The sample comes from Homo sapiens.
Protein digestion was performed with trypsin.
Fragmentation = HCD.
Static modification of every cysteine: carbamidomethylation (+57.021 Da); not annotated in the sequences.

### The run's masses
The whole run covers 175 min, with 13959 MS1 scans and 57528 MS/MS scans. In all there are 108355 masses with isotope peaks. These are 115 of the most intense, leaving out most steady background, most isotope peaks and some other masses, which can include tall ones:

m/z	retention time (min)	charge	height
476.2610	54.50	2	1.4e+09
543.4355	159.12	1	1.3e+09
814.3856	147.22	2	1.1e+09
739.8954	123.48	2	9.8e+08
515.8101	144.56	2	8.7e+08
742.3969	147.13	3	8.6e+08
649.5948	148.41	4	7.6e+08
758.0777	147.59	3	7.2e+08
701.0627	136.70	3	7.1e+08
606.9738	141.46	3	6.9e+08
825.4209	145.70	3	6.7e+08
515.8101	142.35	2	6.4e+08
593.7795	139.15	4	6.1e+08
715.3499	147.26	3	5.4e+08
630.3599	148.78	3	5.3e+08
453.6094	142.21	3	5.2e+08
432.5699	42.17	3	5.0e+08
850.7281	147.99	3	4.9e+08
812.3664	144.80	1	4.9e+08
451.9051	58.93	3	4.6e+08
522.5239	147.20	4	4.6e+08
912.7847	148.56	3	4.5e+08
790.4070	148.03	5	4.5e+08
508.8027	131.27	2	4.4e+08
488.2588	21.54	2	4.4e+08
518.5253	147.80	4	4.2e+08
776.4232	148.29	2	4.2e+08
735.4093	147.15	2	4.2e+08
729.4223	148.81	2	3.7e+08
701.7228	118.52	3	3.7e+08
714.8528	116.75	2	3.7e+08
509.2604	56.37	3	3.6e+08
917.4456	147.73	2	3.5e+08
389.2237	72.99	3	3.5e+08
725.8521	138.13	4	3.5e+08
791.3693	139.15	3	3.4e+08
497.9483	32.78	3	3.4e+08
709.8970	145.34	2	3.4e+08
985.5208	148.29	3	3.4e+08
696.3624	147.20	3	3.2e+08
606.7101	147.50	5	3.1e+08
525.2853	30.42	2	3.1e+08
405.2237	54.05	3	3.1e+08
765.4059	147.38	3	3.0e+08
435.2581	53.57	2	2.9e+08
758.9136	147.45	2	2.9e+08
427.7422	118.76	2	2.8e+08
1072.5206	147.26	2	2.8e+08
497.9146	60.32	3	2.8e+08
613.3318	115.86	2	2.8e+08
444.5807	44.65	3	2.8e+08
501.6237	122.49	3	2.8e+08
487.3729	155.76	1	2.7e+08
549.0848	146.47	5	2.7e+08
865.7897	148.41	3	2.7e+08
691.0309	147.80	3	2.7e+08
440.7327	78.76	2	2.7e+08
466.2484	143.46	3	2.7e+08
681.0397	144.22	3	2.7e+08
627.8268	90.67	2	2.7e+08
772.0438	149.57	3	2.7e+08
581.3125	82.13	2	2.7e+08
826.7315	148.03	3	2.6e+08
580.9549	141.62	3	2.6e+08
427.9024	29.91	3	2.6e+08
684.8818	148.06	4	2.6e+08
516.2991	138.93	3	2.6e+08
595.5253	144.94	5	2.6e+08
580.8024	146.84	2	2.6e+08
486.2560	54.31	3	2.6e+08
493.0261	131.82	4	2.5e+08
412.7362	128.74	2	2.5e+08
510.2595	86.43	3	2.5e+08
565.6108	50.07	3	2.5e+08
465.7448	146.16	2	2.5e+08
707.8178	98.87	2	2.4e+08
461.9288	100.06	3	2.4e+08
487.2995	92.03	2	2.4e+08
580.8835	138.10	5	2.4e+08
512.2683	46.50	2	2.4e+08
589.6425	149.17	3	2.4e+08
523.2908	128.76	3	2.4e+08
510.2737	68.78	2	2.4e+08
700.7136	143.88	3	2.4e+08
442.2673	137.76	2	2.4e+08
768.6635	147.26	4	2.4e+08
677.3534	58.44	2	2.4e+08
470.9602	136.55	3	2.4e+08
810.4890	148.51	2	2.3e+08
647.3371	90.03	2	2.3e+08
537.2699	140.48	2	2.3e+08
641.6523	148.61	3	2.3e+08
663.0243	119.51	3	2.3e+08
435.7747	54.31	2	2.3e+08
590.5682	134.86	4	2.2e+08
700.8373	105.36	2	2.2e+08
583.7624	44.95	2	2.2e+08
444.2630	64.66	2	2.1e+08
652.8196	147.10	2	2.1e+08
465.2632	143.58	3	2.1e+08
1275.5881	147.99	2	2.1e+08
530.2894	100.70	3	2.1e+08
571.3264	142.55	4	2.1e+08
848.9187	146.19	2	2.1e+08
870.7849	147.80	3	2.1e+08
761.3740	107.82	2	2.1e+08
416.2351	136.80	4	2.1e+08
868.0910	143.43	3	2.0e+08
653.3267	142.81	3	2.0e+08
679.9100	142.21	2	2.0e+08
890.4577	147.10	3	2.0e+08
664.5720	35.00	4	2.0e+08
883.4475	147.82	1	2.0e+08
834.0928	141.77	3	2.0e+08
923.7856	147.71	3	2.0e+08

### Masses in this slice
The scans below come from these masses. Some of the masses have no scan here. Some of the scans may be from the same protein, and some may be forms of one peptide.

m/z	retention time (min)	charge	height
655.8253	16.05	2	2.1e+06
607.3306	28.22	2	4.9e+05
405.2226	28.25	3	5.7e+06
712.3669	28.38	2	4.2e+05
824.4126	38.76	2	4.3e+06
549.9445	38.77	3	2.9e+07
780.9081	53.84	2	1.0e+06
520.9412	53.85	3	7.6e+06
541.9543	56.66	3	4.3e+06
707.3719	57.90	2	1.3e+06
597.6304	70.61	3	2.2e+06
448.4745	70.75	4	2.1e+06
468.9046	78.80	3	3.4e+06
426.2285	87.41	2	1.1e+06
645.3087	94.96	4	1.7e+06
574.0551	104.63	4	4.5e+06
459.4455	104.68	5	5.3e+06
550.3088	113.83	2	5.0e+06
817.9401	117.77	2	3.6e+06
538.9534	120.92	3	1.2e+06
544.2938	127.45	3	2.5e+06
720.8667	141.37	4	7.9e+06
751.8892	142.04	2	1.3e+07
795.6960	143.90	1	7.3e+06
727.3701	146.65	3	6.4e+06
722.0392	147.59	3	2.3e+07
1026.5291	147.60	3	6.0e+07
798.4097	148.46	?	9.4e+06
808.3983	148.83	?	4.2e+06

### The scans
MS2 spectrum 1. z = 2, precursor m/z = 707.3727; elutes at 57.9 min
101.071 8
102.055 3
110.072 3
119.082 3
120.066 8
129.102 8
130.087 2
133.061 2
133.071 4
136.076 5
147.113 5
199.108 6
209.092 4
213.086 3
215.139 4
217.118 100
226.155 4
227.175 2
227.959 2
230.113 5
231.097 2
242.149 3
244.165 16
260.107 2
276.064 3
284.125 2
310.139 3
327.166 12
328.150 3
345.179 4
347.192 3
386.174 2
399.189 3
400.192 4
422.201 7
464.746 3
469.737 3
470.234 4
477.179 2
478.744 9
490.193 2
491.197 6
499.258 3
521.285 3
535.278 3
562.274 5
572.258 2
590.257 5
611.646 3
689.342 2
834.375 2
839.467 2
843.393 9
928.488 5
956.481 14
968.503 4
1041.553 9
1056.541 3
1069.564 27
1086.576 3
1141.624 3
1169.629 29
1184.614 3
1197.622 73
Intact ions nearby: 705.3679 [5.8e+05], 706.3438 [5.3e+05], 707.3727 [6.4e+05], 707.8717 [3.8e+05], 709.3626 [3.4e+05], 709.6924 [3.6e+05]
Peak labels:
m/z 120.066: y1 +T
m/z 217.118: y2 +P
m/z 345.179: y3 +Q
m/z 230.113: b2 +TQ
m/z 843.393: b7
m/z 422.201: b7^2+
m/z 956.481: b8 +L
m/z 478.744: b8^2+
m/z 1069.564: b9 +L
m/z 1197.622: b10 +Q
m/z 102.055: y1-18
m/z 199.108: y2-18
m/z 327.166: y3-18
m/z 328.150: y3-17
m/z 213.086: b2-17
m/z 469.737: b8-18^2+
m/z 470.234: b8-17^2+
m/z 928.488: a8
m/z 1169.629: a10
m/z 227.175: LL internal
m/z 242.149: QL internal
m/z 101.071: imm Q
Best candidate: TQEERAQLLQPT (98%)

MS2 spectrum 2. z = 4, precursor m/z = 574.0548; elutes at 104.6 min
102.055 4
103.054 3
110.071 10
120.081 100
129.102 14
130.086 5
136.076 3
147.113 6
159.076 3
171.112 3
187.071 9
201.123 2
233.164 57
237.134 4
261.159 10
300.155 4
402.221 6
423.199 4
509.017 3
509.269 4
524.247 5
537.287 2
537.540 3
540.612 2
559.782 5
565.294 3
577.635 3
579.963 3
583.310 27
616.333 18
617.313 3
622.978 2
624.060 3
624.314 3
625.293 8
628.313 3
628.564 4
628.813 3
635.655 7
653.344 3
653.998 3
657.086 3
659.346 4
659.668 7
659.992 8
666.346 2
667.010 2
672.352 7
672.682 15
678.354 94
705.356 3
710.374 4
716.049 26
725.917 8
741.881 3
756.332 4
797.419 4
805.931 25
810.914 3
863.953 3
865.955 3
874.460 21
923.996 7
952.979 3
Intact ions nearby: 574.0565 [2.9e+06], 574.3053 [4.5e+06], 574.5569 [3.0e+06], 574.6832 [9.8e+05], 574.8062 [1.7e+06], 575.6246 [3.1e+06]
Peak labels:
m/z 147.113: y1 +K
m/z 725.917: y12^2+
m/z 805.931: y13^2+ +C
m/z 874.460: y14^2+ +H
m/z 583.310: y14^3+
m/z 923.996: y15^2+ +V
m/z 616.333: y15^3+
m/z 659.346: y16^3+ +E
m/z 678.354: y17^3+ +G
m/z 509.017: y17^4+
m/z 716.049: y18^3+ +L
m/z 537.287: y18^4+
m/z 261.159: b2 +FL
m/z 129.102: y1-18
m/z 130.086: y1-17
m/z 797.419: y13-17^2+
m/z 865.955: y14-17^2+
m/z 233.164: a2
m/z 159.076: GT internal
m/z 171.112: LG internal
m/z 187.071: GE internal
m/z 237.134: VH internal
m/z 300.155: LGE internal
m/z 423.199: GEVH internal
m/z 102.055: imm E
m/z 110.071: imm H
m/z 120.081: imm F
m/z 509.269: y17^4+ isotope
m/z 537.540: y18^4+ isotope
Best candidate: FLGEVHCGTNVRRKPFTFK (90%)

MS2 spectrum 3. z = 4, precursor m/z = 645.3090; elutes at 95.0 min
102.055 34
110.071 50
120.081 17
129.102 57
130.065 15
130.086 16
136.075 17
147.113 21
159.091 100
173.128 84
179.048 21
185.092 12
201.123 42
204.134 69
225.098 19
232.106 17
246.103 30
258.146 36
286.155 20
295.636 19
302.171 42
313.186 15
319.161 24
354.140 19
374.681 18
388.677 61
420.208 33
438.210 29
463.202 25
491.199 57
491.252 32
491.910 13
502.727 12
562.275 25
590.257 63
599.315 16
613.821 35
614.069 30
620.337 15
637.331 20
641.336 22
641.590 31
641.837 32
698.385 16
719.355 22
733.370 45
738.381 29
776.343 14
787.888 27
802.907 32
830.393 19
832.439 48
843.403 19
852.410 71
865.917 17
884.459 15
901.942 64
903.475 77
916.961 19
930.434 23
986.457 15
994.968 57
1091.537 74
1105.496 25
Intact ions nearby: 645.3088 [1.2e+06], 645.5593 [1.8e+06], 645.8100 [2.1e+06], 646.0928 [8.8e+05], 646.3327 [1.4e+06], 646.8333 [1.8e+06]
Peak labels:
m/z 147.113: y1 +K
m/z 204.134: y2 +G
m/z 319.161: y3 +N(+0.98)
m/z 420.208: y4 +T
m/z 491.252: y5 +A
m/z 719.355: y7 +EV
m/z 1105.496: y11
m/z 787.888: y15^2+
m/z 852.410: y16^2+ +E
m/z 901.942: y17^2+ +V
m/z 225.098: b2 +HS
m/z 354.140: b3 +E
m/z 491.199: b4 +H
m/z 246.103: b4^2+
m/z 295.636: b5^2+ +V
m/z 776.343: b6 +W
m/z 388.677: b6^2+
m/z 438.210: b7^2+ +V
m/z 502.727: b8^2+ +E
m/z 491.910: b12^3+
m/z 830.393: b14^2+ +GE
m/z 865.917: b15^2+ +A
m/z 930.434: b16^2+ +E
m/z 994.968: b17^2+ +E
m/z 129.102: y1-18
m/z 130.086: y1-17
m/z 843.403: y16-18^2+
m/z 986.457: b8-18
m/z 463.202: a4
m/z 286.155: VW internal
m/z 102.055: imm E
m/z 110.071: imm H
m/z 159.091: imm W
Best candidate: HSEHVWVEVVRDGEAEEVATN(+0.98)GK (99%)

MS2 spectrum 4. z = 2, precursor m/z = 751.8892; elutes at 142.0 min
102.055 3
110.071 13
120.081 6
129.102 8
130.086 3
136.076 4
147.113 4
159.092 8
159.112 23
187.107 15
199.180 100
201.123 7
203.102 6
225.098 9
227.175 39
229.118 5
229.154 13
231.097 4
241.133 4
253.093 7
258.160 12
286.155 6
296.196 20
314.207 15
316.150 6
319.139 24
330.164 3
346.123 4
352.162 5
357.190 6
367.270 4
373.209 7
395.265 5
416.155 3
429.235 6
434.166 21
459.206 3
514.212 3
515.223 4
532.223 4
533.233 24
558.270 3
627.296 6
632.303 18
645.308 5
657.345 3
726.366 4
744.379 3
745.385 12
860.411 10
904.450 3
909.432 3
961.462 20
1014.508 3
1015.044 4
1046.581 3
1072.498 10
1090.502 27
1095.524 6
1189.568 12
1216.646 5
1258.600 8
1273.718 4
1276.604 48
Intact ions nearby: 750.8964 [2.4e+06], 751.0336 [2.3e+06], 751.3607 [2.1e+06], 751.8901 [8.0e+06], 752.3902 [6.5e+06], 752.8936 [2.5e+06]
Peak labels:
m/z 319.139: y2 +HY
m/z 434.166: y3 +D
m/z 533.233: y4 +V
m/z 632.303: y5 +V
m/z 745.385: y6 +I
m/z 860.411: y7 +D
m/z 961.462: y8 +T
m/z 1090.502: y9 +E
m/z 1189.568: y10 +V
m/z 1276.604: y11 +S
m/z 227.175: b2 +LI
m/z 314.207: b3 +S
m/z 416.155: y3-18
m/z 515.223: y4-18
m/z 1072.498: y9-18
m/z 1258.600: y11-18
m/z 296.196: b3-18
m/z 395.265: b4-18
m/z 199.180: a2
m/z 159.112: SV-28 internal
m/z 187.107: SV internal
m/z 201.123: IS internal
m/z 203.102: ET-28 internal
m/z 225.098: DH-28 internal
m/z 229.118: VE internal
m/z 231.097: ET internal
m/z 253.093: DH internal
m/z 316.150: SVE internal
m/z 330.164: VET internal
m/z 346.123: ETD internal
m/z 352.162: VDH internal
m/z 429.235: ISVE internal
m/z 459.206: ETDI internal
m/z 102.055: imm E
m/z 110.071: imm H
m/z 136.076: imm Y
Best candidate: LISVETDIVVDHY (99%)

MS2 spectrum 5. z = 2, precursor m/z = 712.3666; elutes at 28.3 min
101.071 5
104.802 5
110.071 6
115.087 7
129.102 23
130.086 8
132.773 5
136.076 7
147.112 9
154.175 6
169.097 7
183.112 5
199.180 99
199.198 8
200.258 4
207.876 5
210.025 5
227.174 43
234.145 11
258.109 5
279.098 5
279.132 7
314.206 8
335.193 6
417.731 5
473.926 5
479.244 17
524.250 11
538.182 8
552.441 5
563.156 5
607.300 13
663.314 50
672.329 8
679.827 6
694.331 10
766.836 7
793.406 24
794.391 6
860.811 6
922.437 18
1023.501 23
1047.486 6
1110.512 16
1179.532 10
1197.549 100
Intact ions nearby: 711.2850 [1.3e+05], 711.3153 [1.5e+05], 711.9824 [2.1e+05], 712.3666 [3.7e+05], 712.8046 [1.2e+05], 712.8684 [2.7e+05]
Peak labels:
m/z 147.112: y1 +K
m/z 234.145: y2 +S
m/z 335.193: y3 +T
m/z 479.244: y5 +GS
m/z 607.300: y6 +Q
m/z 793.406: y8 +SV
m/z 922.437: y9 +E
m/z 1023.501: y10 +T
m/z 1110.512: y11 +S
m/z 1197.549: y12 +S
m/z 227.174: b2 +II
m/z 314.206: b3 +S
m/z 129.102: y1-18
m/z 130.086: y1-17
m/z 1179.532: y12-18
m/z 199.180: a2
m/z 101.071: imm Q
Best candidate: IISSTESVQGSTSK (99%)

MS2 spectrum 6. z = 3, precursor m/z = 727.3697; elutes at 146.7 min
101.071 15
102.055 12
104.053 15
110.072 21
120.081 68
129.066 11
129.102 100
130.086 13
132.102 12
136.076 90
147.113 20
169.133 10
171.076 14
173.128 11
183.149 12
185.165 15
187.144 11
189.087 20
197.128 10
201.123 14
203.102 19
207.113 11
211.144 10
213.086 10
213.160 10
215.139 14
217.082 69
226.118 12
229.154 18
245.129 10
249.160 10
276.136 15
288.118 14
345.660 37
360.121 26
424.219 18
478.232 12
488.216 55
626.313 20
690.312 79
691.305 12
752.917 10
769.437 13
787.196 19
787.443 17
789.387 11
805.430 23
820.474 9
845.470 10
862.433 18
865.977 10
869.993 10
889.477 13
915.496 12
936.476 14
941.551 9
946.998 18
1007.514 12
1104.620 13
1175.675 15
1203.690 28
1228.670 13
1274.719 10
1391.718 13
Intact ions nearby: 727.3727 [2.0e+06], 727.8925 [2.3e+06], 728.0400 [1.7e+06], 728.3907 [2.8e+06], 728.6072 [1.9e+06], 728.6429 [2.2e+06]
Peak labels:
m/z 203.102: y2 +PS
m/z 478.232: y4 +M(+15.99)K
m/z 690.312: y6 +PD
m/z 345.660: y6^2+
m/z 789.387: y7 +V
m/z 946.998: y16^2+
m/z 217.082: b2 +TD
m/z 288.118: b3 +A
m/z 1228.670: b11
m/z 1391.718: b12 +Y
m/z 626.313: y6-64
m/z 889.477: y15-18^2+
m/z 189.087: a2
m/z 360.121: PDM(+15.99) internal
m/z 424.219: IFY internal
m/z 488.216: PDM(+15.99)K internal
m/z 104.053: imm M
m/z 120.081: imm F
m/z 136.076: imm Y
Best candidate: TDAPLNIRSIFYVPDM(+15.99)KPS (80%)

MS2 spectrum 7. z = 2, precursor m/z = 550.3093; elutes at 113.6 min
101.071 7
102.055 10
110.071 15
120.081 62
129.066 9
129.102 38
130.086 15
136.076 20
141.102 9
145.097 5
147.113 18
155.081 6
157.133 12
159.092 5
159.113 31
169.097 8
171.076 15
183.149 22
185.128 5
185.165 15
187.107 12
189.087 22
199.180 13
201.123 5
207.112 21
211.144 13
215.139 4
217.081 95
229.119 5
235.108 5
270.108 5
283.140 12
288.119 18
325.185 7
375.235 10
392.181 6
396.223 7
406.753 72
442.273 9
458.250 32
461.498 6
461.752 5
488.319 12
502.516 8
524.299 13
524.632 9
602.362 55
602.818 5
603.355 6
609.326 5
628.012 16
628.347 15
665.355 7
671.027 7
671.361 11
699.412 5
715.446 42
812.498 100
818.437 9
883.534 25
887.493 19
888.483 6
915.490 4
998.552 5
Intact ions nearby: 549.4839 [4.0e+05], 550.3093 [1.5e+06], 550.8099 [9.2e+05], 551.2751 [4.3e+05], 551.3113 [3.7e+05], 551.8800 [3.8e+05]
Peak labels:
m/z 375.235: y3 +RSI
m/z 488.319: y4 +I
m/z 602.362: y5 +N
m/z 715.446: y6 +L
m/z 812.498: y7 +P
m/z 406.753: y7^2+
m/z 883.534: y8 +A
m/z 442.273: y8^2+
m/z 217.081: b2 +TD
m/z 288.119: b3 +A
m/z 201.123: y2-18
m/z 270.108: b3-18
m/z 189.087: a2
m/z 141.102: AP-28 internal
m/z 169.097: AP internal
m/z 183.149: PL-28 internal
m/z 211.144: PL internal
m/z 325.185: PLN internal
m/z 396.223: APLN internal
Best candidate: TDAPLNIRSI (99%)

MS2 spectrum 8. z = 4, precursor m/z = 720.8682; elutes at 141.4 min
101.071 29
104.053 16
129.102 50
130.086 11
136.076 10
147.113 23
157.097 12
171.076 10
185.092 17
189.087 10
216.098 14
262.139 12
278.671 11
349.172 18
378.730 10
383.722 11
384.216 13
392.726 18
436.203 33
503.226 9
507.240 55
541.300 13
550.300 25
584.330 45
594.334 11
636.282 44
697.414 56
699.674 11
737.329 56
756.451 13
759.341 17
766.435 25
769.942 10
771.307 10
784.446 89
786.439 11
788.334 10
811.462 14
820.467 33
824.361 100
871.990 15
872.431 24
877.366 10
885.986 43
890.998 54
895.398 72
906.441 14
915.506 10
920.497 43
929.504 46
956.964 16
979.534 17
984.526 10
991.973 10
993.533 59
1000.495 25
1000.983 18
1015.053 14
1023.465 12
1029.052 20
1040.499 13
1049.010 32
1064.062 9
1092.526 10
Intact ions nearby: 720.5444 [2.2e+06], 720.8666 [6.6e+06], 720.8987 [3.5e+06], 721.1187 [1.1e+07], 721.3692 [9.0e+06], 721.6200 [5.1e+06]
Peak labels:
m/z 147.113: y1 +K
m/z 262.139: y2 +D
m/z 349.172: y3 +S
m/z 436.203: y4 +S
m/z 507.240: y5 +A
m/z 636.282: y6 +E
m/z 737.329: y7 +T
m/z 824.361: y8 +S
m/z 895.398: y9 +A
m/z 1023.465: y10 +Q
m/z 906.441: y17^2+
m/z 956.964: y18^2+ +T
m/z 1049.010: y20^2+ +PS
m/z 699.674: y20^3+
m/z 1092.526: y21^2+ +S
m/z 584.330: b4
m/z 697.414: b5 +L
m/z 784.446: b6 +S
m/z 392.726: b6^2+
m/z 769.942: b13^2+
m/z 820.467: b14^2+ +T
m/z 885.986: b15^2+ +M
m/z 929.504: b16^2+ +S
m/z 993.533: b17^2+ +Q
m/z 1029.052: b18^2+ +A
m/z 129.102: y1-18
m/z 130.086: y1-17
m/z 503.226: y10-18^2+
m/z 991.973: y19-17^2+
m/z 1040.499: y20-17^2+
m/z 766.435: b6-18
m/z 383.722: b6-18^2+
m/z 384.216: b6-17^2+
m/z 811.462: b14-18^2+
m/z 920.497: b16-18^2+
m/z 984.526: b17-18^2+
m/z 1064.062: b19-17^2+
m/z 101.071: a1
m/z 756.451: a6
m/z 157.097: SP-28 internal
m/z 171.076: ST-18 internal
m/z 185.092: SP internal
m/z 189.087: ST internal
m/z 216.098: SQ internal
m/z 104.053: imm M
Best candidate: QRWLLSPSTTLRVTMSQASTEASSDK (99%)

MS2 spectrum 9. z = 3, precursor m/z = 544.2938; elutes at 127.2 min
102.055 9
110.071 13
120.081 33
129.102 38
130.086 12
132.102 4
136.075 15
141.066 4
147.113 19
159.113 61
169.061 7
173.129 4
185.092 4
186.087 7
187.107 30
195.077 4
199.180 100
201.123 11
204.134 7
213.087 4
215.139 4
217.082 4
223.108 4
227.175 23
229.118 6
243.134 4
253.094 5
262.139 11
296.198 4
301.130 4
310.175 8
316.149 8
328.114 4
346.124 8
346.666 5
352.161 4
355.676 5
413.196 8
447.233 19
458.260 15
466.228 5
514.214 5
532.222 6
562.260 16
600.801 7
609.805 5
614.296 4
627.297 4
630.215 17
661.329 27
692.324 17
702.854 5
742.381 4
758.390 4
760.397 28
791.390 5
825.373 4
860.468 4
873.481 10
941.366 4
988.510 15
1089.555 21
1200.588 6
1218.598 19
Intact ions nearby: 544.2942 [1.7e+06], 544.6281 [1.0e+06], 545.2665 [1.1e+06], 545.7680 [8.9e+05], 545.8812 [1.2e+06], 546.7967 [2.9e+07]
Compared with scan 4, the neutral mass is about 128.10 Da heavier. The peaks in common include that scan's b2. Shifted by that mass: that scan's y2 to 447.233 (y3 here), y3 to 562.260 (y4 here), y4 to 661.329 (y5 here), y5 to 760.397 (y6 here), y6 to 873.481 (y7 here).
Peak labels:
m/z 147.113: y1 +K
m/z 310.175: y2 +Y
m/z 447.233: y3 +H
m/z 562.260: y4 +D
m/z 661.329: y5 +V
m/z 760.397: y6 +V
m/z 873.481: y7 +I
m/z 988.510: y8 +D
m/z 1089.555: y9 +T
m/z 1218.598: y10 +E
m/z 609.805: y10^2+
m/z 702.854: y12^2+ +SV
m/z 227.175: b2 +LI
m/z 758.390: b7
m/z 129.102: y1-18
m/z 130.086: y1-17
m/z 742.381: y6-18
m/z 1200.588: y10-18
m/z 600.801: y10-18^2+
m/z 296.198: b3-18
m/z 199.180: a2
m/z 159.113: SV-28 internal
m/z 173.129: IS-28 internal
m/z 187.107: SV internal
m/z 201.123: IS internal
m/z 217.082: TD internal
m/z 229.118: VE internal
m/z 253.094: DH internal
m/z 301.130: HY internal
m/z 316.149: SVE internal
m/z 328.114: ETD-18 internal
m/z 346.124: ETD internal
m/z 352.161: VDH internal
m/z 102.055: imm E
m/z 110.071: imm H
m/z 136.075: imm Y
Best candidate: LISVETDIVVDHYK (99%)

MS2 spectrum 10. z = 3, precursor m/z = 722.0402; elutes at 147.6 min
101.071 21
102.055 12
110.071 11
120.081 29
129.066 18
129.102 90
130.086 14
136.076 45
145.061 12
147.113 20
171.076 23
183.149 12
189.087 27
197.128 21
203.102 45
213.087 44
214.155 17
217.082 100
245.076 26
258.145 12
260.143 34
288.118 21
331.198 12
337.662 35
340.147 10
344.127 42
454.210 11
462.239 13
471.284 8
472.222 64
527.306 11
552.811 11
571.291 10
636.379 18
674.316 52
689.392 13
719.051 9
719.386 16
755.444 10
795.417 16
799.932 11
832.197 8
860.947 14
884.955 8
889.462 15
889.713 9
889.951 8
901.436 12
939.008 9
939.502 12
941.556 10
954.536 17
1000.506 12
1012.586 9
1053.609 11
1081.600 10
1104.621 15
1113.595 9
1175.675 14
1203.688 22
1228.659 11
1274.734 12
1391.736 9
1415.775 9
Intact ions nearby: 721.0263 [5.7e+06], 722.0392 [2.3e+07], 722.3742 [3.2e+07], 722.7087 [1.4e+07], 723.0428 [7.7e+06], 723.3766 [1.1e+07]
Against scan 7, this peptide measures about 1064.49 Da heavier. Recurring here: that scan's b2 and b3. Moved by the same mass, divided by the ion's charge: that scan's y7^2+ to 939.008 (y16^2+ here).
Peak labels:
m/z 203.102: y2 +PS
m/z 331.198: y3 +K
m/z 462.239: y4 +M
m/z 674.316: y6 +PD
m/z 337.662: y6^2+
m/z 939.008: y16^2+
m/z 217.082: b2 +TD
m/z 288.118: b3 +A
m/z 1081.600: b10
m/z 1228.659: b11 +F
m/z 1391.736: b12 +Y
m/z 189.087: a2
m/z 1053.609: a10
m/z 344.127: PDM internal
m/z 472.222: PDMK internal
m/z 120.081: imm F
m/z 136.076: imm Y
m/z 939.502: y16^2+ isotope
Best candidate: TDAPLNIRSIFYVPDMKPS (99%)

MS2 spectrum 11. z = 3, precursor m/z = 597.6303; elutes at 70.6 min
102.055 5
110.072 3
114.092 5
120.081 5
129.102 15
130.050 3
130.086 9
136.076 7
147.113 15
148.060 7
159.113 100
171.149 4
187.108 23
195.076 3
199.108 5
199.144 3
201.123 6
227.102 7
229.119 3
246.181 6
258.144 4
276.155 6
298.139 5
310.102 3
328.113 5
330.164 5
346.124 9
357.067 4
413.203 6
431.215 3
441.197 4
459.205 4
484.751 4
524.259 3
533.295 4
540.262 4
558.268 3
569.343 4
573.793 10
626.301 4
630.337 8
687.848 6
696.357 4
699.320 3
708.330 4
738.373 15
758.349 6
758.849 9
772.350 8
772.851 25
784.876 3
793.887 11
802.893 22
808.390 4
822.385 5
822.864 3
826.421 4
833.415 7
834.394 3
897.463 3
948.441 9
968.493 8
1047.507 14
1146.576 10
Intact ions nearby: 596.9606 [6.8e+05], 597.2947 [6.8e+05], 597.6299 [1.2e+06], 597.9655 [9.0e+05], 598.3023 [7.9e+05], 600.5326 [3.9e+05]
Peak labels:
m/z 147.113: y1 +K
m/z 276.155: y2 +E
m/z 533.295: y4 +KE
m/z 696.357: y5 +Y
m/z 833.415: y6 +H
m/z 948.441: y7 +D
m/z 1047.507: y8 +V
m/z 524.259: y8^2+
m/z 1146.576: y9 +V
m/z 573.793: y9^2+
m/z 630.337: y10^2+ +I
m/z 687.848: y11^2+ +D
m/z 738.373: y12^2+ +T
m/z 802.893: y13^2+ +E
m/z 187.108: b2 +SV
m/z 129.102: y1-18
m/z 130.086: y1-17
m/z 258.144: y2-18
m/z 793.887: y13-18^2+
m/z 298.139: b3-18
m/z 159.113: a2
m/z 171.149: VV-28 internal
m/z 199.144: VV internal
m/z 201.123: VE-28 internal
m/z 229.119: VE internal
m/z 328.113: ETD-18 internal
m/z 330.164: VET internal
m/z 346.124: ETD internal
m/z 459.205: ETDI internal
m/z 558.268: HYKE internal
m/z 102.055: imm E
m/z 110.072: imm H
m/z 136.076: imm Y
Best candidate: SVETDIVVDHYKEEK (99%)

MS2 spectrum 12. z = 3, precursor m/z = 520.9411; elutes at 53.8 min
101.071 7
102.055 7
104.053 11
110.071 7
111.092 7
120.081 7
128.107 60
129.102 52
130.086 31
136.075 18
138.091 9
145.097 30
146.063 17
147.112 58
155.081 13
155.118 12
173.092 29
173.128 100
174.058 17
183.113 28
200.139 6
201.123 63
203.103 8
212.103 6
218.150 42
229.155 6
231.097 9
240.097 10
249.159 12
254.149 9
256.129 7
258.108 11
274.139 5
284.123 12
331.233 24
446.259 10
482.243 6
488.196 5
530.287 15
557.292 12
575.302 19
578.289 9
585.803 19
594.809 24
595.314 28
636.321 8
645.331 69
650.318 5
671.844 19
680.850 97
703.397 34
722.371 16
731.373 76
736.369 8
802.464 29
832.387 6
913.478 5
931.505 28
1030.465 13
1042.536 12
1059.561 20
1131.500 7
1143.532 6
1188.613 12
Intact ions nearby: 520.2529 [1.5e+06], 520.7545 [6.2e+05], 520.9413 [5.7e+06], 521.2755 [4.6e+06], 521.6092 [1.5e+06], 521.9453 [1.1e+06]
Peak labels:
m/z 147.112: y1 +K
m/z 218.150: y2 +A
m/z 331.233: y3 +I
m/z 446.259: y4 +D
m/z 575.302: y5 +E
m/z 703.397: y6 +K
m/z 802.464: y7 +V
m/z 931.505: y8 +E
m/z 1059.561: y9 +Q
m/z 530.287: y9^2+
m/z 1188.613: y10 +E
m/z 594.809: y10^2+
m/z 645.331: y11^2+ +T
m/z 680.850: y12^2+ +A
m/z 731.373: y13^2+ +T
m/z 201.123: b2 +VT
m/z 129.102: y1-18
m/z 130.086: y1-17
m/z 200.139: y2-18
m/z 557.292: y5-18
m/z 1042.536: y9-17
m/z 585.803: y10-18^2+
m/z 636.321: y11-18^2+
m/z 671.844: y12-18^2+
m/z 722.371: y13-18^2+
m/z 183.113: b2-18
m/z 254.149: b3-18
m/z 173.128: a2
m/z 145.097: TA-28 internal
m/z 155.081: TA-18 internal
m/z 173.092: TA internal
m/z 203.103: TE-28 internal
m/z 231.097: TE internal
m/z 240.097: EQ-18 internal
m/z 256.129: TAT-18 internal
m/z 258.108: EQ internal
m/z 274.139: TAT internal
m/z 488.196: TEQE internal
m/z 101.071: imm Q
m/z 102.055: imm E
m/z 595.314: y10^2+ isotope
Best candidate: VTATEQEVKEDIAK (99%)

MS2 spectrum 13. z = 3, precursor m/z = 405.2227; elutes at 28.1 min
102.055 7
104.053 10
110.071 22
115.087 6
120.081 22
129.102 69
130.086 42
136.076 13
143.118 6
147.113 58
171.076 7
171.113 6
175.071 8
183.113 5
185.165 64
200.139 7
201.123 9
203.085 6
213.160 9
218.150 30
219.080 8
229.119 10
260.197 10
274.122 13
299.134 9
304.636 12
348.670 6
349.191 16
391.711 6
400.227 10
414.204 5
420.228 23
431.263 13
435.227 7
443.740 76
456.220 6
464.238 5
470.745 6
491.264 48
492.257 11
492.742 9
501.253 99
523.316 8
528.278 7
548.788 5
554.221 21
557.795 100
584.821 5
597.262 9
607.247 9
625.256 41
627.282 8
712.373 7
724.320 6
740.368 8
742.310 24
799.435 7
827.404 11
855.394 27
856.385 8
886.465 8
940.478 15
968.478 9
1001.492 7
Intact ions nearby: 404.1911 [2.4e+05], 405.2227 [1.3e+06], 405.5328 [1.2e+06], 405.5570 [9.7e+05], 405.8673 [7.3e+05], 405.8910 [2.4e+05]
Peak labels:
m/z 147.113: y1 +K
m/z 260.197: y2 +L
m/z 431.263: y4 +GN
m/z 799.435: y7 +PRD
m/z 400.227: y7^2+
m/z 886.465: y8 +S
m/z 443.740: y8^2+
m/z 1001.492: y9 +D
m/z 501.253: y9^2+
m/z 557.795: y10^2+ +L
m/z 213.160: b2 +VL
m/z 129.102: y1-18
m/z 130.086: y1-17
m/z 528.278: y5-18
m/z 391.711: y7-17^2+
m/z 435.227: y8-17^2+
m/z 492.742: y9-17^2+
m/z 548.788: y10-18^2+
m/z 185.165: a2
m/z 201.123: LD-28 internal
m/z 229.119: LD internal
m/z 456.220: DSPR internal
Best candidate: VLDSPRDGNLK (99%)

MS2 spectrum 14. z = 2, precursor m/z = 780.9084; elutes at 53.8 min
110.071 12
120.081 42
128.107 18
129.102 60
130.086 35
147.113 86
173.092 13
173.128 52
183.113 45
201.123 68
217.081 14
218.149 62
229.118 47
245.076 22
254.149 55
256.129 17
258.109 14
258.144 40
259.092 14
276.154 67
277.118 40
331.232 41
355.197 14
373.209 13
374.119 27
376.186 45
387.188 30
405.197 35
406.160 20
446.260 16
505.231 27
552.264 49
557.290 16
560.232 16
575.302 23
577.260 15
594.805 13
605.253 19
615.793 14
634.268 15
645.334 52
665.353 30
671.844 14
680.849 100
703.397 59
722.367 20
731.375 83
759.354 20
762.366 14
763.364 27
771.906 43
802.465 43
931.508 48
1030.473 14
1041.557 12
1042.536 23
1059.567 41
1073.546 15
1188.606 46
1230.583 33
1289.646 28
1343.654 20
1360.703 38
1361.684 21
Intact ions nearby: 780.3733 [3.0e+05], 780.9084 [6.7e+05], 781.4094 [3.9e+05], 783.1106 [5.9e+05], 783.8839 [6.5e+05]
The same neutral mass as scan 12, in a different charge state and at about the same time. Shared peaks include that scan's y7, y8, y9, y10, y10^2+, y11^2+, y12^2+ and y13^2+.
Peak labels:
m/z 147.113: y1 +K
m/z 218.149: y2 +A
m/z 331.232: y3 +I
m/z 446.260: y4 +D
m/z 575.302: y5 +E
m/z 703.397: y6 +K
m/z 802.465: y7 +V
m/z 931.508: y8 +E
m/z 1059.567: y9 +Q
m/z 1188.606: y10 +E
m/z 594.805: y10^2+
m/z 1289.646: y11 +T
m/z 645.334: y11^2+
m/z 1360.703: y12 +A
m/z 680.849: y12^2+
m/z 731.375: y13^2+ +T
m/z 201.123: b2 +VT
m/z 373.209: b4 +AT
m/z 759.354: b7 +EQE
m/z 1230.583: b11
m/z 615.793: b11^2+
m/z 1343.654: b12 +I
m/z 129.102: y1-18
m/z 130.086: y1-17
m/z 557.290: y5-18
m/z 1041.557: y9-18
m/z 1042.536: y9-17
m/z 671.844: y12-18^2+
m/z 722.367: y13-18^2+
m/z 183.113: b2-18
m/z 254.149: b3-18
m/z 355.197: b4-18
m/z 173.128: a2
m/z 771.906: parent-18^2+
m/z 173.092: TA internal
m/z 217.081: ED-28 internal
m/z 229.118: EV internal
m/z 245.076: ED internal
m/z 258.109: EQ internal
m/z 258.144: KE internal
Best candidate: VTATEQEVKEDIAK (99%)

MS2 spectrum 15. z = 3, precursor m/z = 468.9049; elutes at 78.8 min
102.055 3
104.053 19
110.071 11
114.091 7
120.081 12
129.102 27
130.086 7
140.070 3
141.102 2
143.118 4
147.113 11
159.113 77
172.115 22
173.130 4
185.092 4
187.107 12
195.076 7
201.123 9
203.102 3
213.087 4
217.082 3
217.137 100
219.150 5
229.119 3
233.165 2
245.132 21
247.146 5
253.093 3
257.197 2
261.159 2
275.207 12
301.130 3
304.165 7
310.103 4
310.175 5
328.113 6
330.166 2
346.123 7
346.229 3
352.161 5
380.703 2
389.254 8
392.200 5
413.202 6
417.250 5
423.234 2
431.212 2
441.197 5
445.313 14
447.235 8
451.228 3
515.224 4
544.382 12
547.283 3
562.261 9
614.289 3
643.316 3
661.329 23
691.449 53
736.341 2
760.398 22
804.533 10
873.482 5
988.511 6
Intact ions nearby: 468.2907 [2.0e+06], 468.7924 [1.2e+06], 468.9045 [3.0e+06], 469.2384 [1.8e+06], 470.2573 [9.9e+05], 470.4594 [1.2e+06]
Relative to scan 9, this peptide measures about 226.17 Da lighter. Shared peaks include scan 9's y1, y2, y3, y4, y5, y6, y7 and y8.
Peak labels:
m/z 147.113: y1 +K
m/z 310.175: y2 +Y
m/z 447.235: y3 +H
m/z 562.261: y4 +D
m/z 661.329: y5 +V
m/z 760.398: y6 +V
m/z 380.703: y6^2+
m/z 873.482: y7 +I
m/z 988.511: y8 +D
m/z 187.107: b2 +SV
m/z 129.102: y1-18
m/z 130.086: y1-17
m/z 643.316: y5-18
m/z 159.113: a2
m/z 328.113: ETD-18 internal
m/z 330.166: VET internal
m/z 346.123: ETD internal
m/z 352.161: VDH internal
m/z 451.228: VVDH internal
m/z 515.224: VDHY internal
m/z 102.055: imm E
m/z 110.071: imm H
Best candidate: SVETDIVVDHYK (99%)

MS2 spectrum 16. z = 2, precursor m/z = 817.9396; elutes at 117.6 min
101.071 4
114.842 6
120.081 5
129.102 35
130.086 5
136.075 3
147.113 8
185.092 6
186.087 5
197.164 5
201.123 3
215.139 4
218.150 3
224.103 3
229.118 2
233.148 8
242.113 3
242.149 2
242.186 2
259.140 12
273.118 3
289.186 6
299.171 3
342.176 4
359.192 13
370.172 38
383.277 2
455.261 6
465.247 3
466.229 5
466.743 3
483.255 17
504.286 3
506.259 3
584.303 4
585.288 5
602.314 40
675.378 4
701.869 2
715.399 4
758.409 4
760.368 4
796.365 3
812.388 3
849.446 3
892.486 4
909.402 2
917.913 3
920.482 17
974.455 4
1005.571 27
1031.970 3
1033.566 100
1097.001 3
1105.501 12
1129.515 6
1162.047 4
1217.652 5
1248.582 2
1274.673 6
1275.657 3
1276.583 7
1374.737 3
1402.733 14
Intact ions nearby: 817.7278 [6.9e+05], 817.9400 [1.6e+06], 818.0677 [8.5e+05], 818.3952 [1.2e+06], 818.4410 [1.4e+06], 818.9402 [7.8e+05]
Peak labels:
m/z 233.148: y2 +LT
m/z 602.314: y6
m/z 715.399: y7 +L
m/z 383.277: b3 +LLR
m/z 675.378: b5 +YE
m/z 849.446: b7 +SS
m/z 920.482: b8 +A
m/z 1033.566: b9 +L
m/z 1217.652: b11 +PS
m/z 1274.673: b12 +G
m/z 1402.733: b13 +Q
m/z 701.869: b13^2+
m/z 758.409: b14^2+ +L
m/z 215.139: y2-18
m/z 584.303: y6-18
m/z 585.288: y6-17
m/z 892.486: a8
m/z 1005.571: a9
m/z 1374.737: a13
m/z 185.092: PS internal
m/z 186.087: GQ internal
m/z 224.103: PSG-18 internal
m/z 242.113: PSG internal
m/z 242.149: QL internal
m/z 273.118: SGQ internal
m/z 299.171: GQL internal
m/z 359.192: SSAL internal
m/z 370.172: PSGQ internal
m/z 483.255: PSGQL internal
m/z 101.071: imm Q
m/z 136.075: imm Y
Best candidate: LLRYESSALPSGQLT (99%)

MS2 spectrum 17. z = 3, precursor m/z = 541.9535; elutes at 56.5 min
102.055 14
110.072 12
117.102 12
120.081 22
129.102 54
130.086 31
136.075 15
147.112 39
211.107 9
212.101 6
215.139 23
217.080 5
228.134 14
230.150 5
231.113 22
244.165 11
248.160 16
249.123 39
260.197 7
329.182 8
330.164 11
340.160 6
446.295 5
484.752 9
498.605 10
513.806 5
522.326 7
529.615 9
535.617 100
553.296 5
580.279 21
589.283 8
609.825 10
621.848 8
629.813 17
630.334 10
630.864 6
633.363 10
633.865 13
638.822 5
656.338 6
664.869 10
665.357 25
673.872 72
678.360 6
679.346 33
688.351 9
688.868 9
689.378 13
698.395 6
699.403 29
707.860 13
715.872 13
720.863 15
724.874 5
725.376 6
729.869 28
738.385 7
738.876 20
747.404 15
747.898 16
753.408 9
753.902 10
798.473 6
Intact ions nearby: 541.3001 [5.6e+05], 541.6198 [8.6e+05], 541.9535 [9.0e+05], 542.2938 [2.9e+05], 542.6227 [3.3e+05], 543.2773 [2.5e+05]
Peak labels:
m/z 147.112: y1 +K
m/z 248.160: y2 +T
m/z 446.295: y4 +VV
m/z 673.872: y12^2+
m/z 747.404: y13^2+ +F
m/z 498.605: y13^3+
m/z 589.283: b10^2+
m/z 638.822: b11^2+ +V
m/z 688.351: b12^2+ +V
m/z 738.876: b13^2+ +T
m/z 129.102: y1-18
m/z 130.086: y1-17
m/z 230.150: y2-18
m/z 215.139: y4-17^2+
m/z 513.806: y9-17^2+
m/z 621.848: y11-17^2+
m/z 664.869: y12-18^2+
m/z 665.357: y12-17^2+
m/z 580.279: b10-18^2+
m/z 629.813: b11-18^2+
m/z 679.346: b12-18^2+
m/z 729.869: b13-18^2+
m/z 102.055: a1
m/z 249.123: a2
m/z 535.617: parent-18^3+
m/z 217.080: SE internal
m/z 120.081: imm F
Best candidate: EFSSEARVRDVVTK with an M+1 precursor (99%)

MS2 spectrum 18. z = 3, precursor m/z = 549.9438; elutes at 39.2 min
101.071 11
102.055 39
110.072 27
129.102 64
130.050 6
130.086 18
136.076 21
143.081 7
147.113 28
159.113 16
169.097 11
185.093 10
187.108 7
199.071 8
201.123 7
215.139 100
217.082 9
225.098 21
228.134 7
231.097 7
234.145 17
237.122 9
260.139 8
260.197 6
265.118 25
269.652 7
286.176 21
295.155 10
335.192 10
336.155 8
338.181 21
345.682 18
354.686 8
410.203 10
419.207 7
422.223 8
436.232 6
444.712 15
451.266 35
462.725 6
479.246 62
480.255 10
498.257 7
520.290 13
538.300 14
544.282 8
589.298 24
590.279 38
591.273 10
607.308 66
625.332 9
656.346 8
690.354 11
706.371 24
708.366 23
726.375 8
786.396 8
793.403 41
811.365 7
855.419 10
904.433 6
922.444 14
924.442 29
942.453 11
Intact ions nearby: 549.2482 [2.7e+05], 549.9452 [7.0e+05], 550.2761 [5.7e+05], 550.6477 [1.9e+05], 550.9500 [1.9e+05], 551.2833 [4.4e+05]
Compared with scan 5, the neutral mass is about 224.09 Da heavier. Shared peaks include that scan's y1, y2, y3, y5, y6, y8 and y9. Moved by the same mass: scan 5's b2 to 451.266 (b4 here), b3 to 538.300 (b5 here).
Peak labels:
m/z 147.113: y1 +K
m/z 234.145: y2 +S
m/z 335.192: y3 +T
m/z 422.223: y4 +S
m/z 479.246: y5 +G
m/z 607.308: y6 +Q
m/z 706.371: y7 +V
m/z 793.403: y8 +S
m/z 922.444: y9 +E
m/z 225.098: b2 +HS
m/z 338.181: b3 +I
m/z 451.266: b4 +I
m/z 538.300: b5 +S
m/z 269.652: b5^2+
m/z 625.332: b6 +S
m/z 726.375: b7 +T
m/z 855.419: b8 +E
m/z 942.453: b9 +S
m/z 129.102: y1-18
m/z 130.086: y1-17
m/z 589.298: y6-18
m/z 590.279: y6-17
m/z 904.433: y9-18
m/z 520.290: b5-18
m/z 708.366: b7-18
m/z 354.686: b7-18^2+
m/z 419.207: b8-18^2+
m/z 924.442: b9-18
m/z 462.725: b9-18^2+
m/z 159.113: SV-28 internal
m/z 169.097: SV-18 internal
m/z 187.108: SV internal
m/z 199.071: ES-18 internal
m/z 201.123: SI internal
m/z 217.082: ES internal
m/z 228.134: VQ internal
m/z 231.097: TE internal
m/z 101.071: imm Q
m/z 102.055: imm E
m/z 110.072: imm H
Best candidate: HSIISSTESVQGSTSK (99%)

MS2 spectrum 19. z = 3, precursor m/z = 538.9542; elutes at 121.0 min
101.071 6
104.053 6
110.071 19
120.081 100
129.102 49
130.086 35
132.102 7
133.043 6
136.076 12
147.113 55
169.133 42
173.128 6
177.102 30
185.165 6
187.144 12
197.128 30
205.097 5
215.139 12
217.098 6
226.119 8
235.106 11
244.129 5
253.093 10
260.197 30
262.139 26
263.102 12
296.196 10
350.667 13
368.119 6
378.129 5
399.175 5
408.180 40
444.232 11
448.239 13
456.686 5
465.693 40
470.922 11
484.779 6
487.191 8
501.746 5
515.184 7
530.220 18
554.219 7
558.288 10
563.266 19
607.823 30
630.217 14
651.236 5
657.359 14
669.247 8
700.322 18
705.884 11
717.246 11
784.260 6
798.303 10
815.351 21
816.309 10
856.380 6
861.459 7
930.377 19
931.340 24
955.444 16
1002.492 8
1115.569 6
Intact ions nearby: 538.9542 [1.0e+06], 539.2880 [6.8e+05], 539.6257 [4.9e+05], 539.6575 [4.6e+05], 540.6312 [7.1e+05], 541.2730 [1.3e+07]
Peak labels:
m/z 147.113: y1 +K
m/z 260.197: y2 +L
m/z 444.232: y8^2+
m/z 1002.492: y9 +D
m/z 501.746: y9^2+
m/z 1115.569: y10 +L
m/z 558.288: y10^2+
m/z 607.823: y11^2+ +V
m/z 657.359: y12^2+ +V
m/z 705.884: y13^2+ +P
m/z 470.922: y13^3+
m/z 205.097: b2 +GF
m/z 129.102: y1-18
m/z 130.086: y1-17
m/z 177.102: a2
m/z 296.196: PVV internal
m/z 120.081: imm F
Best candidate: GFPVVLDSPRDGN(+0.98)LK (90%)

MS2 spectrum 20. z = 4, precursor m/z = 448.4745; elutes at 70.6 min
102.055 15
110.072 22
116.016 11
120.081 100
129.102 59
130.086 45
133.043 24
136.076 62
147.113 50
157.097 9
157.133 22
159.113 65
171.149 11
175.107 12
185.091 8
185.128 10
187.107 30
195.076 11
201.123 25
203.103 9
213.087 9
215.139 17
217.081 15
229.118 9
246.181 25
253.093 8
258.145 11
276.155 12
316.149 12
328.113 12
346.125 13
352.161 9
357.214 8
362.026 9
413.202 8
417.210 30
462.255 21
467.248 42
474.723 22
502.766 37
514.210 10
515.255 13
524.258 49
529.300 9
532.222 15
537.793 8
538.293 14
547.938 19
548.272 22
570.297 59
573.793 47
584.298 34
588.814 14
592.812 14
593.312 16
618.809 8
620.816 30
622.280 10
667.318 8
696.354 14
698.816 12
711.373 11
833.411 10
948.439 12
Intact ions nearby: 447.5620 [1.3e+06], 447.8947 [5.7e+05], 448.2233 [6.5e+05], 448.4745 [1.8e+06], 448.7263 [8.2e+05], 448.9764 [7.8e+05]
Same neutral mass as scan 11, at another charge and at about the same time. Shared peaks include that scan's b2, y1, y2, y5, y6, y7, y8^2+ and y9^2+.
Peak labels:
m/z 147.113: y1 +K
m/z 276.155: y2 +E
m/z 203.103: y3^2+ +E
m/z 696.354: y5 +YK
m/z 833.411: y6 +H
m/z 417.210: y6^2+
m/z 948.439: y7 +D
m/z 474.723: y7^2+
m/z 524.258: y8^2+ +V
m/z 573.793: y9^2+ +V
m/z 187.107: b2 +SV
m/z 316.149: b3 +E
m/z 532.222: b5 +TD
m/z 548.272: b10^2+
m/z 129.102: y1-18
m/z 130.086: y1-17
m/z 258.145: y2-18
m/z 515.255: y8-18^2+
m/z 514.210: b5-18
m/z 159.113: a2
m/z 201.123: VE-28 internal
m/z 217.081: TD internal
m/z 229.118: VE internal
m/z 253.093: DH internal
m/z 328.113: ETD-18 internal
m/z 346.125: ETD internal
m/z 352.161: VDH internal
m/z 102.055: imm E
m/z 110.072: imm H
m/z 136.076: imm Y
Best candidate: SVETDIVVDHYKEEK (99%)

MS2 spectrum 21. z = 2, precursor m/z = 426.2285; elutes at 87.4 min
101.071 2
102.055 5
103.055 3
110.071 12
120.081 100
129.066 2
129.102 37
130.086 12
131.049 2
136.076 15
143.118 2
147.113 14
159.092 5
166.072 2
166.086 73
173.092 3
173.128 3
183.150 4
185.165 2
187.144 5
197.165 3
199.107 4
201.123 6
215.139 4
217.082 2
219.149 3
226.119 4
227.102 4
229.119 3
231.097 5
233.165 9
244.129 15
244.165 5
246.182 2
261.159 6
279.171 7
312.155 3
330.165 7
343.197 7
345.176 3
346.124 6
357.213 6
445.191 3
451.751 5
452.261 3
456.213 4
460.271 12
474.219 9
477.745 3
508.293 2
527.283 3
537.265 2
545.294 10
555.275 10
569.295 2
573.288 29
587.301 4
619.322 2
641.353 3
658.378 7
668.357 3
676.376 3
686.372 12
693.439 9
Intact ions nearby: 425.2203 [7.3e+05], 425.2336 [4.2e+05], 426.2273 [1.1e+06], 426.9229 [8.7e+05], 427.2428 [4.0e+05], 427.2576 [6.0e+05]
Peak labels:
m/z 166.086: y1 +F
m/z 279.171: y2 +L
m/z 244.129: b2 +KD
m/z 345.176: b3 +T
m/z 474.219: b4 +E
m/z 573.288: b5 +V
m/z 686.372: b6 +L
m/z 261.159: y2-18
m/z 226.119: b2-18
m/z 227.102: b2-17
m/z 456.213: b4-18
m/z 555.275: b5-18
m/z 668.357: b6-18
m/z 545.294: a5
m/z 658.378: a6
m/z 201.123: EV-28 internal
m/z 217.082: DT internal
m/z 229.119: EV internal
m/z 231.097: TE internal
m/z 312.155: TEV-18 internal
m/z 330.165: TEV internal
m/z 346.124: DTE internal
m/z 445.191: DTEV internal
m/z 102.055: imm E
m/z 120.081: imm F
Best candidate: KDTEVLF (95%)

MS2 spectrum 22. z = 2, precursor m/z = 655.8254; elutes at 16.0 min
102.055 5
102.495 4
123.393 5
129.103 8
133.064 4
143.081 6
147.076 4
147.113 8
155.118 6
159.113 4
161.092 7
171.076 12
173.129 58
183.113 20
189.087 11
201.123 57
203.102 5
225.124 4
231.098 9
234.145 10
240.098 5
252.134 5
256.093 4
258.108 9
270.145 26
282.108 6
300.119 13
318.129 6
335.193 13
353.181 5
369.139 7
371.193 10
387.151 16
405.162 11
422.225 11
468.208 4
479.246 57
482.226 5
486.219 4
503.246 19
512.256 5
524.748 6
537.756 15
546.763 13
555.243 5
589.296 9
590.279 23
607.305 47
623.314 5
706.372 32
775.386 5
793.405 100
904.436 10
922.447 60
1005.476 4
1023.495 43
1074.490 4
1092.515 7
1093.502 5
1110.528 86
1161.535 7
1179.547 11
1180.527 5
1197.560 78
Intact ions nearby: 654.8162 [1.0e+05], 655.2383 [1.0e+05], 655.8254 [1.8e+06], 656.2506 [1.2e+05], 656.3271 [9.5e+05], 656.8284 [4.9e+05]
Relative to scan 5, this peptide measures about 113.08 Da lighter. Shared peaks include scan 5's y3, y5, y6, y8, y9, y10, y11 and y12. Shifted by that mass: that scan's b3 to 201.123 (b2 here).
Peak labels:
m/z 147.113: y1 +K
m/z 234.145: y2 +S
m/z 335.193: y3 +T
m/z 422.225: y4 +S
m/z 479.246: y5 +G
m/z 607.305: y6 +Q
m/z 706.372: y7 +V
m/z 793.405: y8 +S
m/z 922.447: y9 +E
m/z 1023.495: y10 +T
m/z 512.256: y10^2+
m/z 1110.528: y11 +S
m/z 1197.560: y12 +S
m/z 201.123: b2 +IS
m/z 129.103: y1-18
m/z 589.296: y6-18
m/z 590.279: y6-17
m/z 904.436: y9-18
m/z 1005.476: y10-18
m/z 503.246: y10-18^2+
m/z 1092.515: y11-18
m/z 1093.502: y11-17
m/z 546.763: y11-18^2+
m/z 1179.547: y12-18
m/z 1180.527: y12-17
m/z 183.113: b2-18
m/z 270.145: b3-18
m/z 371.193: b4-18
m/z 173.129: a2
m/z 161.092: ST-28 internal
m/z 171.076: ST-18 internal
m/z 189.087: ST internal
m/z 203.102: TE-28 internal
m/z 231.098: TE internal
m/z 300.119: STE-18 internal
m/z 318.129: STE internal
m/z 405.162: SSTE internal
m/z 102.055: imm E
Best candidate: ISSTESVQGSTSK (99%)

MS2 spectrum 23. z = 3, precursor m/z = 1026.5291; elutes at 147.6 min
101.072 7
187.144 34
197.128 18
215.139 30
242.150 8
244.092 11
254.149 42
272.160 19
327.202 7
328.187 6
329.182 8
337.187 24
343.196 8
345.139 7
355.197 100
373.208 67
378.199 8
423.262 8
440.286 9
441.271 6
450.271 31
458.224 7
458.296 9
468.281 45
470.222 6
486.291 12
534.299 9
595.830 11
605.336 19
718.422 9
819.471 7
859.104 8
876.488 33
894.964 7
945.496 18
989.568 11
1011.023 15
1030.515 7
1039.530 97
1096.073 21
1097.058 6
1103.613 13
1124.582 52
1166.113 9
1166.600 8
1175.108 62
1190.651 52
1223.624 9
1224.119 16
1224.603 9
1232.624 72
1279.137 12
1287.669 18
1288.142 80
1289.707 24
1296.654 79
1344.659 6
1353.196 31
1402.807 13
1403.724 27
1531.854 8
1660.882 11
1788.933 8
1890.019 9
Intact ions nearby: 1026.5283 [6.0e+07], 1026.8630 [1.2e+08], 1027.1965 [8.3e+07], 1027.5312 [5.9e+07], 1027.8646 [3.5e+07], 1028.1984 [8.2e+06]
Peak labels:
m/z 378.199: y4
m/z 534.299: y5 +R
m/z 605.336: y6 +A
m/z 718.422: y7 +I
m/z 819.471: y8 +T
m/z 876.488: y9 +G
m/z 989.568: y10 +L
m/z 1103.613: y11 +N
m/z 1190.651: y12 +S
m/z 595.830: y12^2+
m/z 1289.707: y13 +V
m/z 1402.807: y14 +L
m/z 1531.854: y15 +E
m/z 1660.882: y16 +E
m/z 1788.933: y17 +Q
m/z 894.964: y17^2+
m/z 1890.019: y18 +T
m/z 945.496: y18^2+
m/z 1011.023: y19^2+ +M
m/z 1039.530: y20^2+ +G
m/z 1096.073: y21^2+ +I
m/z 1124.582: y22^2+ +G
m/z 1175.108: y23^2+ +T
m/z 1232.624: y24^2+ +D
m/z 1296.654: y25^2+ +Q
m/z 1353.196: y26^2+ +I
m/z 1403.724: y27^2+ +T
m/z 272.160: b3 +GTI
m/z 373.208: b4 +T
m/z 486.291: b5 +I
m/z 1030.515: y20-18^2+
m/z 1166.113: y23-18^2+
m/z 1166.600: y23-17^2+
m/z 1223.624: y24-18^2+
m/z 1224.119: y24-17^2+
m/z 1288.142: y25-17^2+
m/z 1344.659: y26-17^2+
m/z 254.149: b3-18
m/z 355.197: b4-18
m/z 468.281: b5-18
m/z 458.296: a5
m/z 187.144: TI-28 internal
m/z 197.128: TI-18 internal
m/z 215.139: TI internal
m/z 242.150: IQ internal
m/z 244.092: QD internal
m/z 329.182: TGIG internal
m/z 343.196: TIQ internal
m/z 345.139: QDT internal
m/z 458.224: TIQD internal
m/z 101.072: imm Q
Best candidate: GTITIQDTGIGMTQEELVSNLGTIARSGSK (99%)

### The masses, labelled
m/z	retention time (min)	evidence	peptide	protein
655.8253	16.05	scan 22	ISSTESVQGSTSK	TRAP1
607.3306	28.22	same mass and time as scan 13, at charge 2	VLDSPRDGNLK	PADI2
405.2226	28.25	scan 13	VLDSPRDGNLK	PADI2
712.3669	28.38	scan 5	IISSTESVQGSTSK	TRAP1
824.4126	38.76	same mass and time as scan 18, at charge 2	HSIISSTESVQGSTSK	TRAP1
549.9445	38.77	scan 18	HSIISSTESVQGSTSK	TRAP1
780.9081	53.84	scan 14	VTATEQEVKEDIAK	TRAP1
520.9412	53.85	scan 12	VTATEQEVKEDIAK	TRAP1
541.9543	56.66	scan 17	EFSSEARVRDVVTK with an M+1 precursor	TRAP1
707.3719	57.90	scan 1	TQEERAQLLQPT	TRAP1
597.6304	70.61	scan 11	SVETDIVVDHYKEEK	TRAP1
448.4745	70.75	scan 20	SVETDIVVDHYKEEK	TRAP1
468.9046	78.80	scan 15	SVETDIVVDHYK	TRAP1
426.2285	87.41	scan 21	KDTEVLF	TRAP1
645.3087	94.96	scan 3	HSEHVWVEVVRDGEAEEVATN(+0.98)GK	PADI2
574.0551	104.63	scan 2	FLGEVHCGTNVRRKPFTFK	PADI2
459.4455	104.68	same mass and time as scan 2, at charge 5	FLGEVHCGTNVRRKPFTFK	PADI2
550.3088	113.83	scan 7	TDAPLNIRSI	TRAP1
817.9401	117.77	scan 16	LLRYESSALPSGQLT	TRAP1
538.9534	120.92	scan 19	GFPVVLDSPRDGN(+0.98)LK	PADI2
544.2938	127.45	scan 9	LISVETDIVVDHYK	TRAP1
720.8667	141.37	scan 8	QRWLLSPSTTLRVTMSQASTEASSDK	PADI2
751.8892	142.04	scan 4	LISVETDIVVDHY	TRAP1
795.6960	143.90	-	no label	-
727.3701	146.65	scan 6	TDAPLNIRSIFYVPDM(+15.99)KPS (uncertain)	TRAP1, if the peptide is right
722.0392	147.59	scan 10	TDAPLNIRSIFYVPDMKPS	TRAP1
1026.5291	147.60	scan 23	GTITIQDTGIGMTQEELVSNLGTIARSGSK	TRAP1
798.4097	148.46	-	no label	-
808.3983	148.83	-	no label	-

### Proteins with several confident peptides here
- Scans 1, 4, 5, 7, 9, 10, 11, 12, 14, 15, 16, 17, 18, 20, 21, 22 and 23: 15 peptides of Heat shock protein 75 kDa, mitochondrial (TRAP1, Q12931). These scans cover residues 72-87, 152-181, 263-276, 333-351, 453-481, 520-526, 547-563 and 630-641 of its 704 residues. Scan 6 may belong here too.
- Scans 2, 3, 8, 13 and 19: 5 peptides of Protein-arginine deiminase type-2 (PADI2, Q9Y2J8). These scans cover residues 44-92, 364-378 and 641-659 of its 665 residues.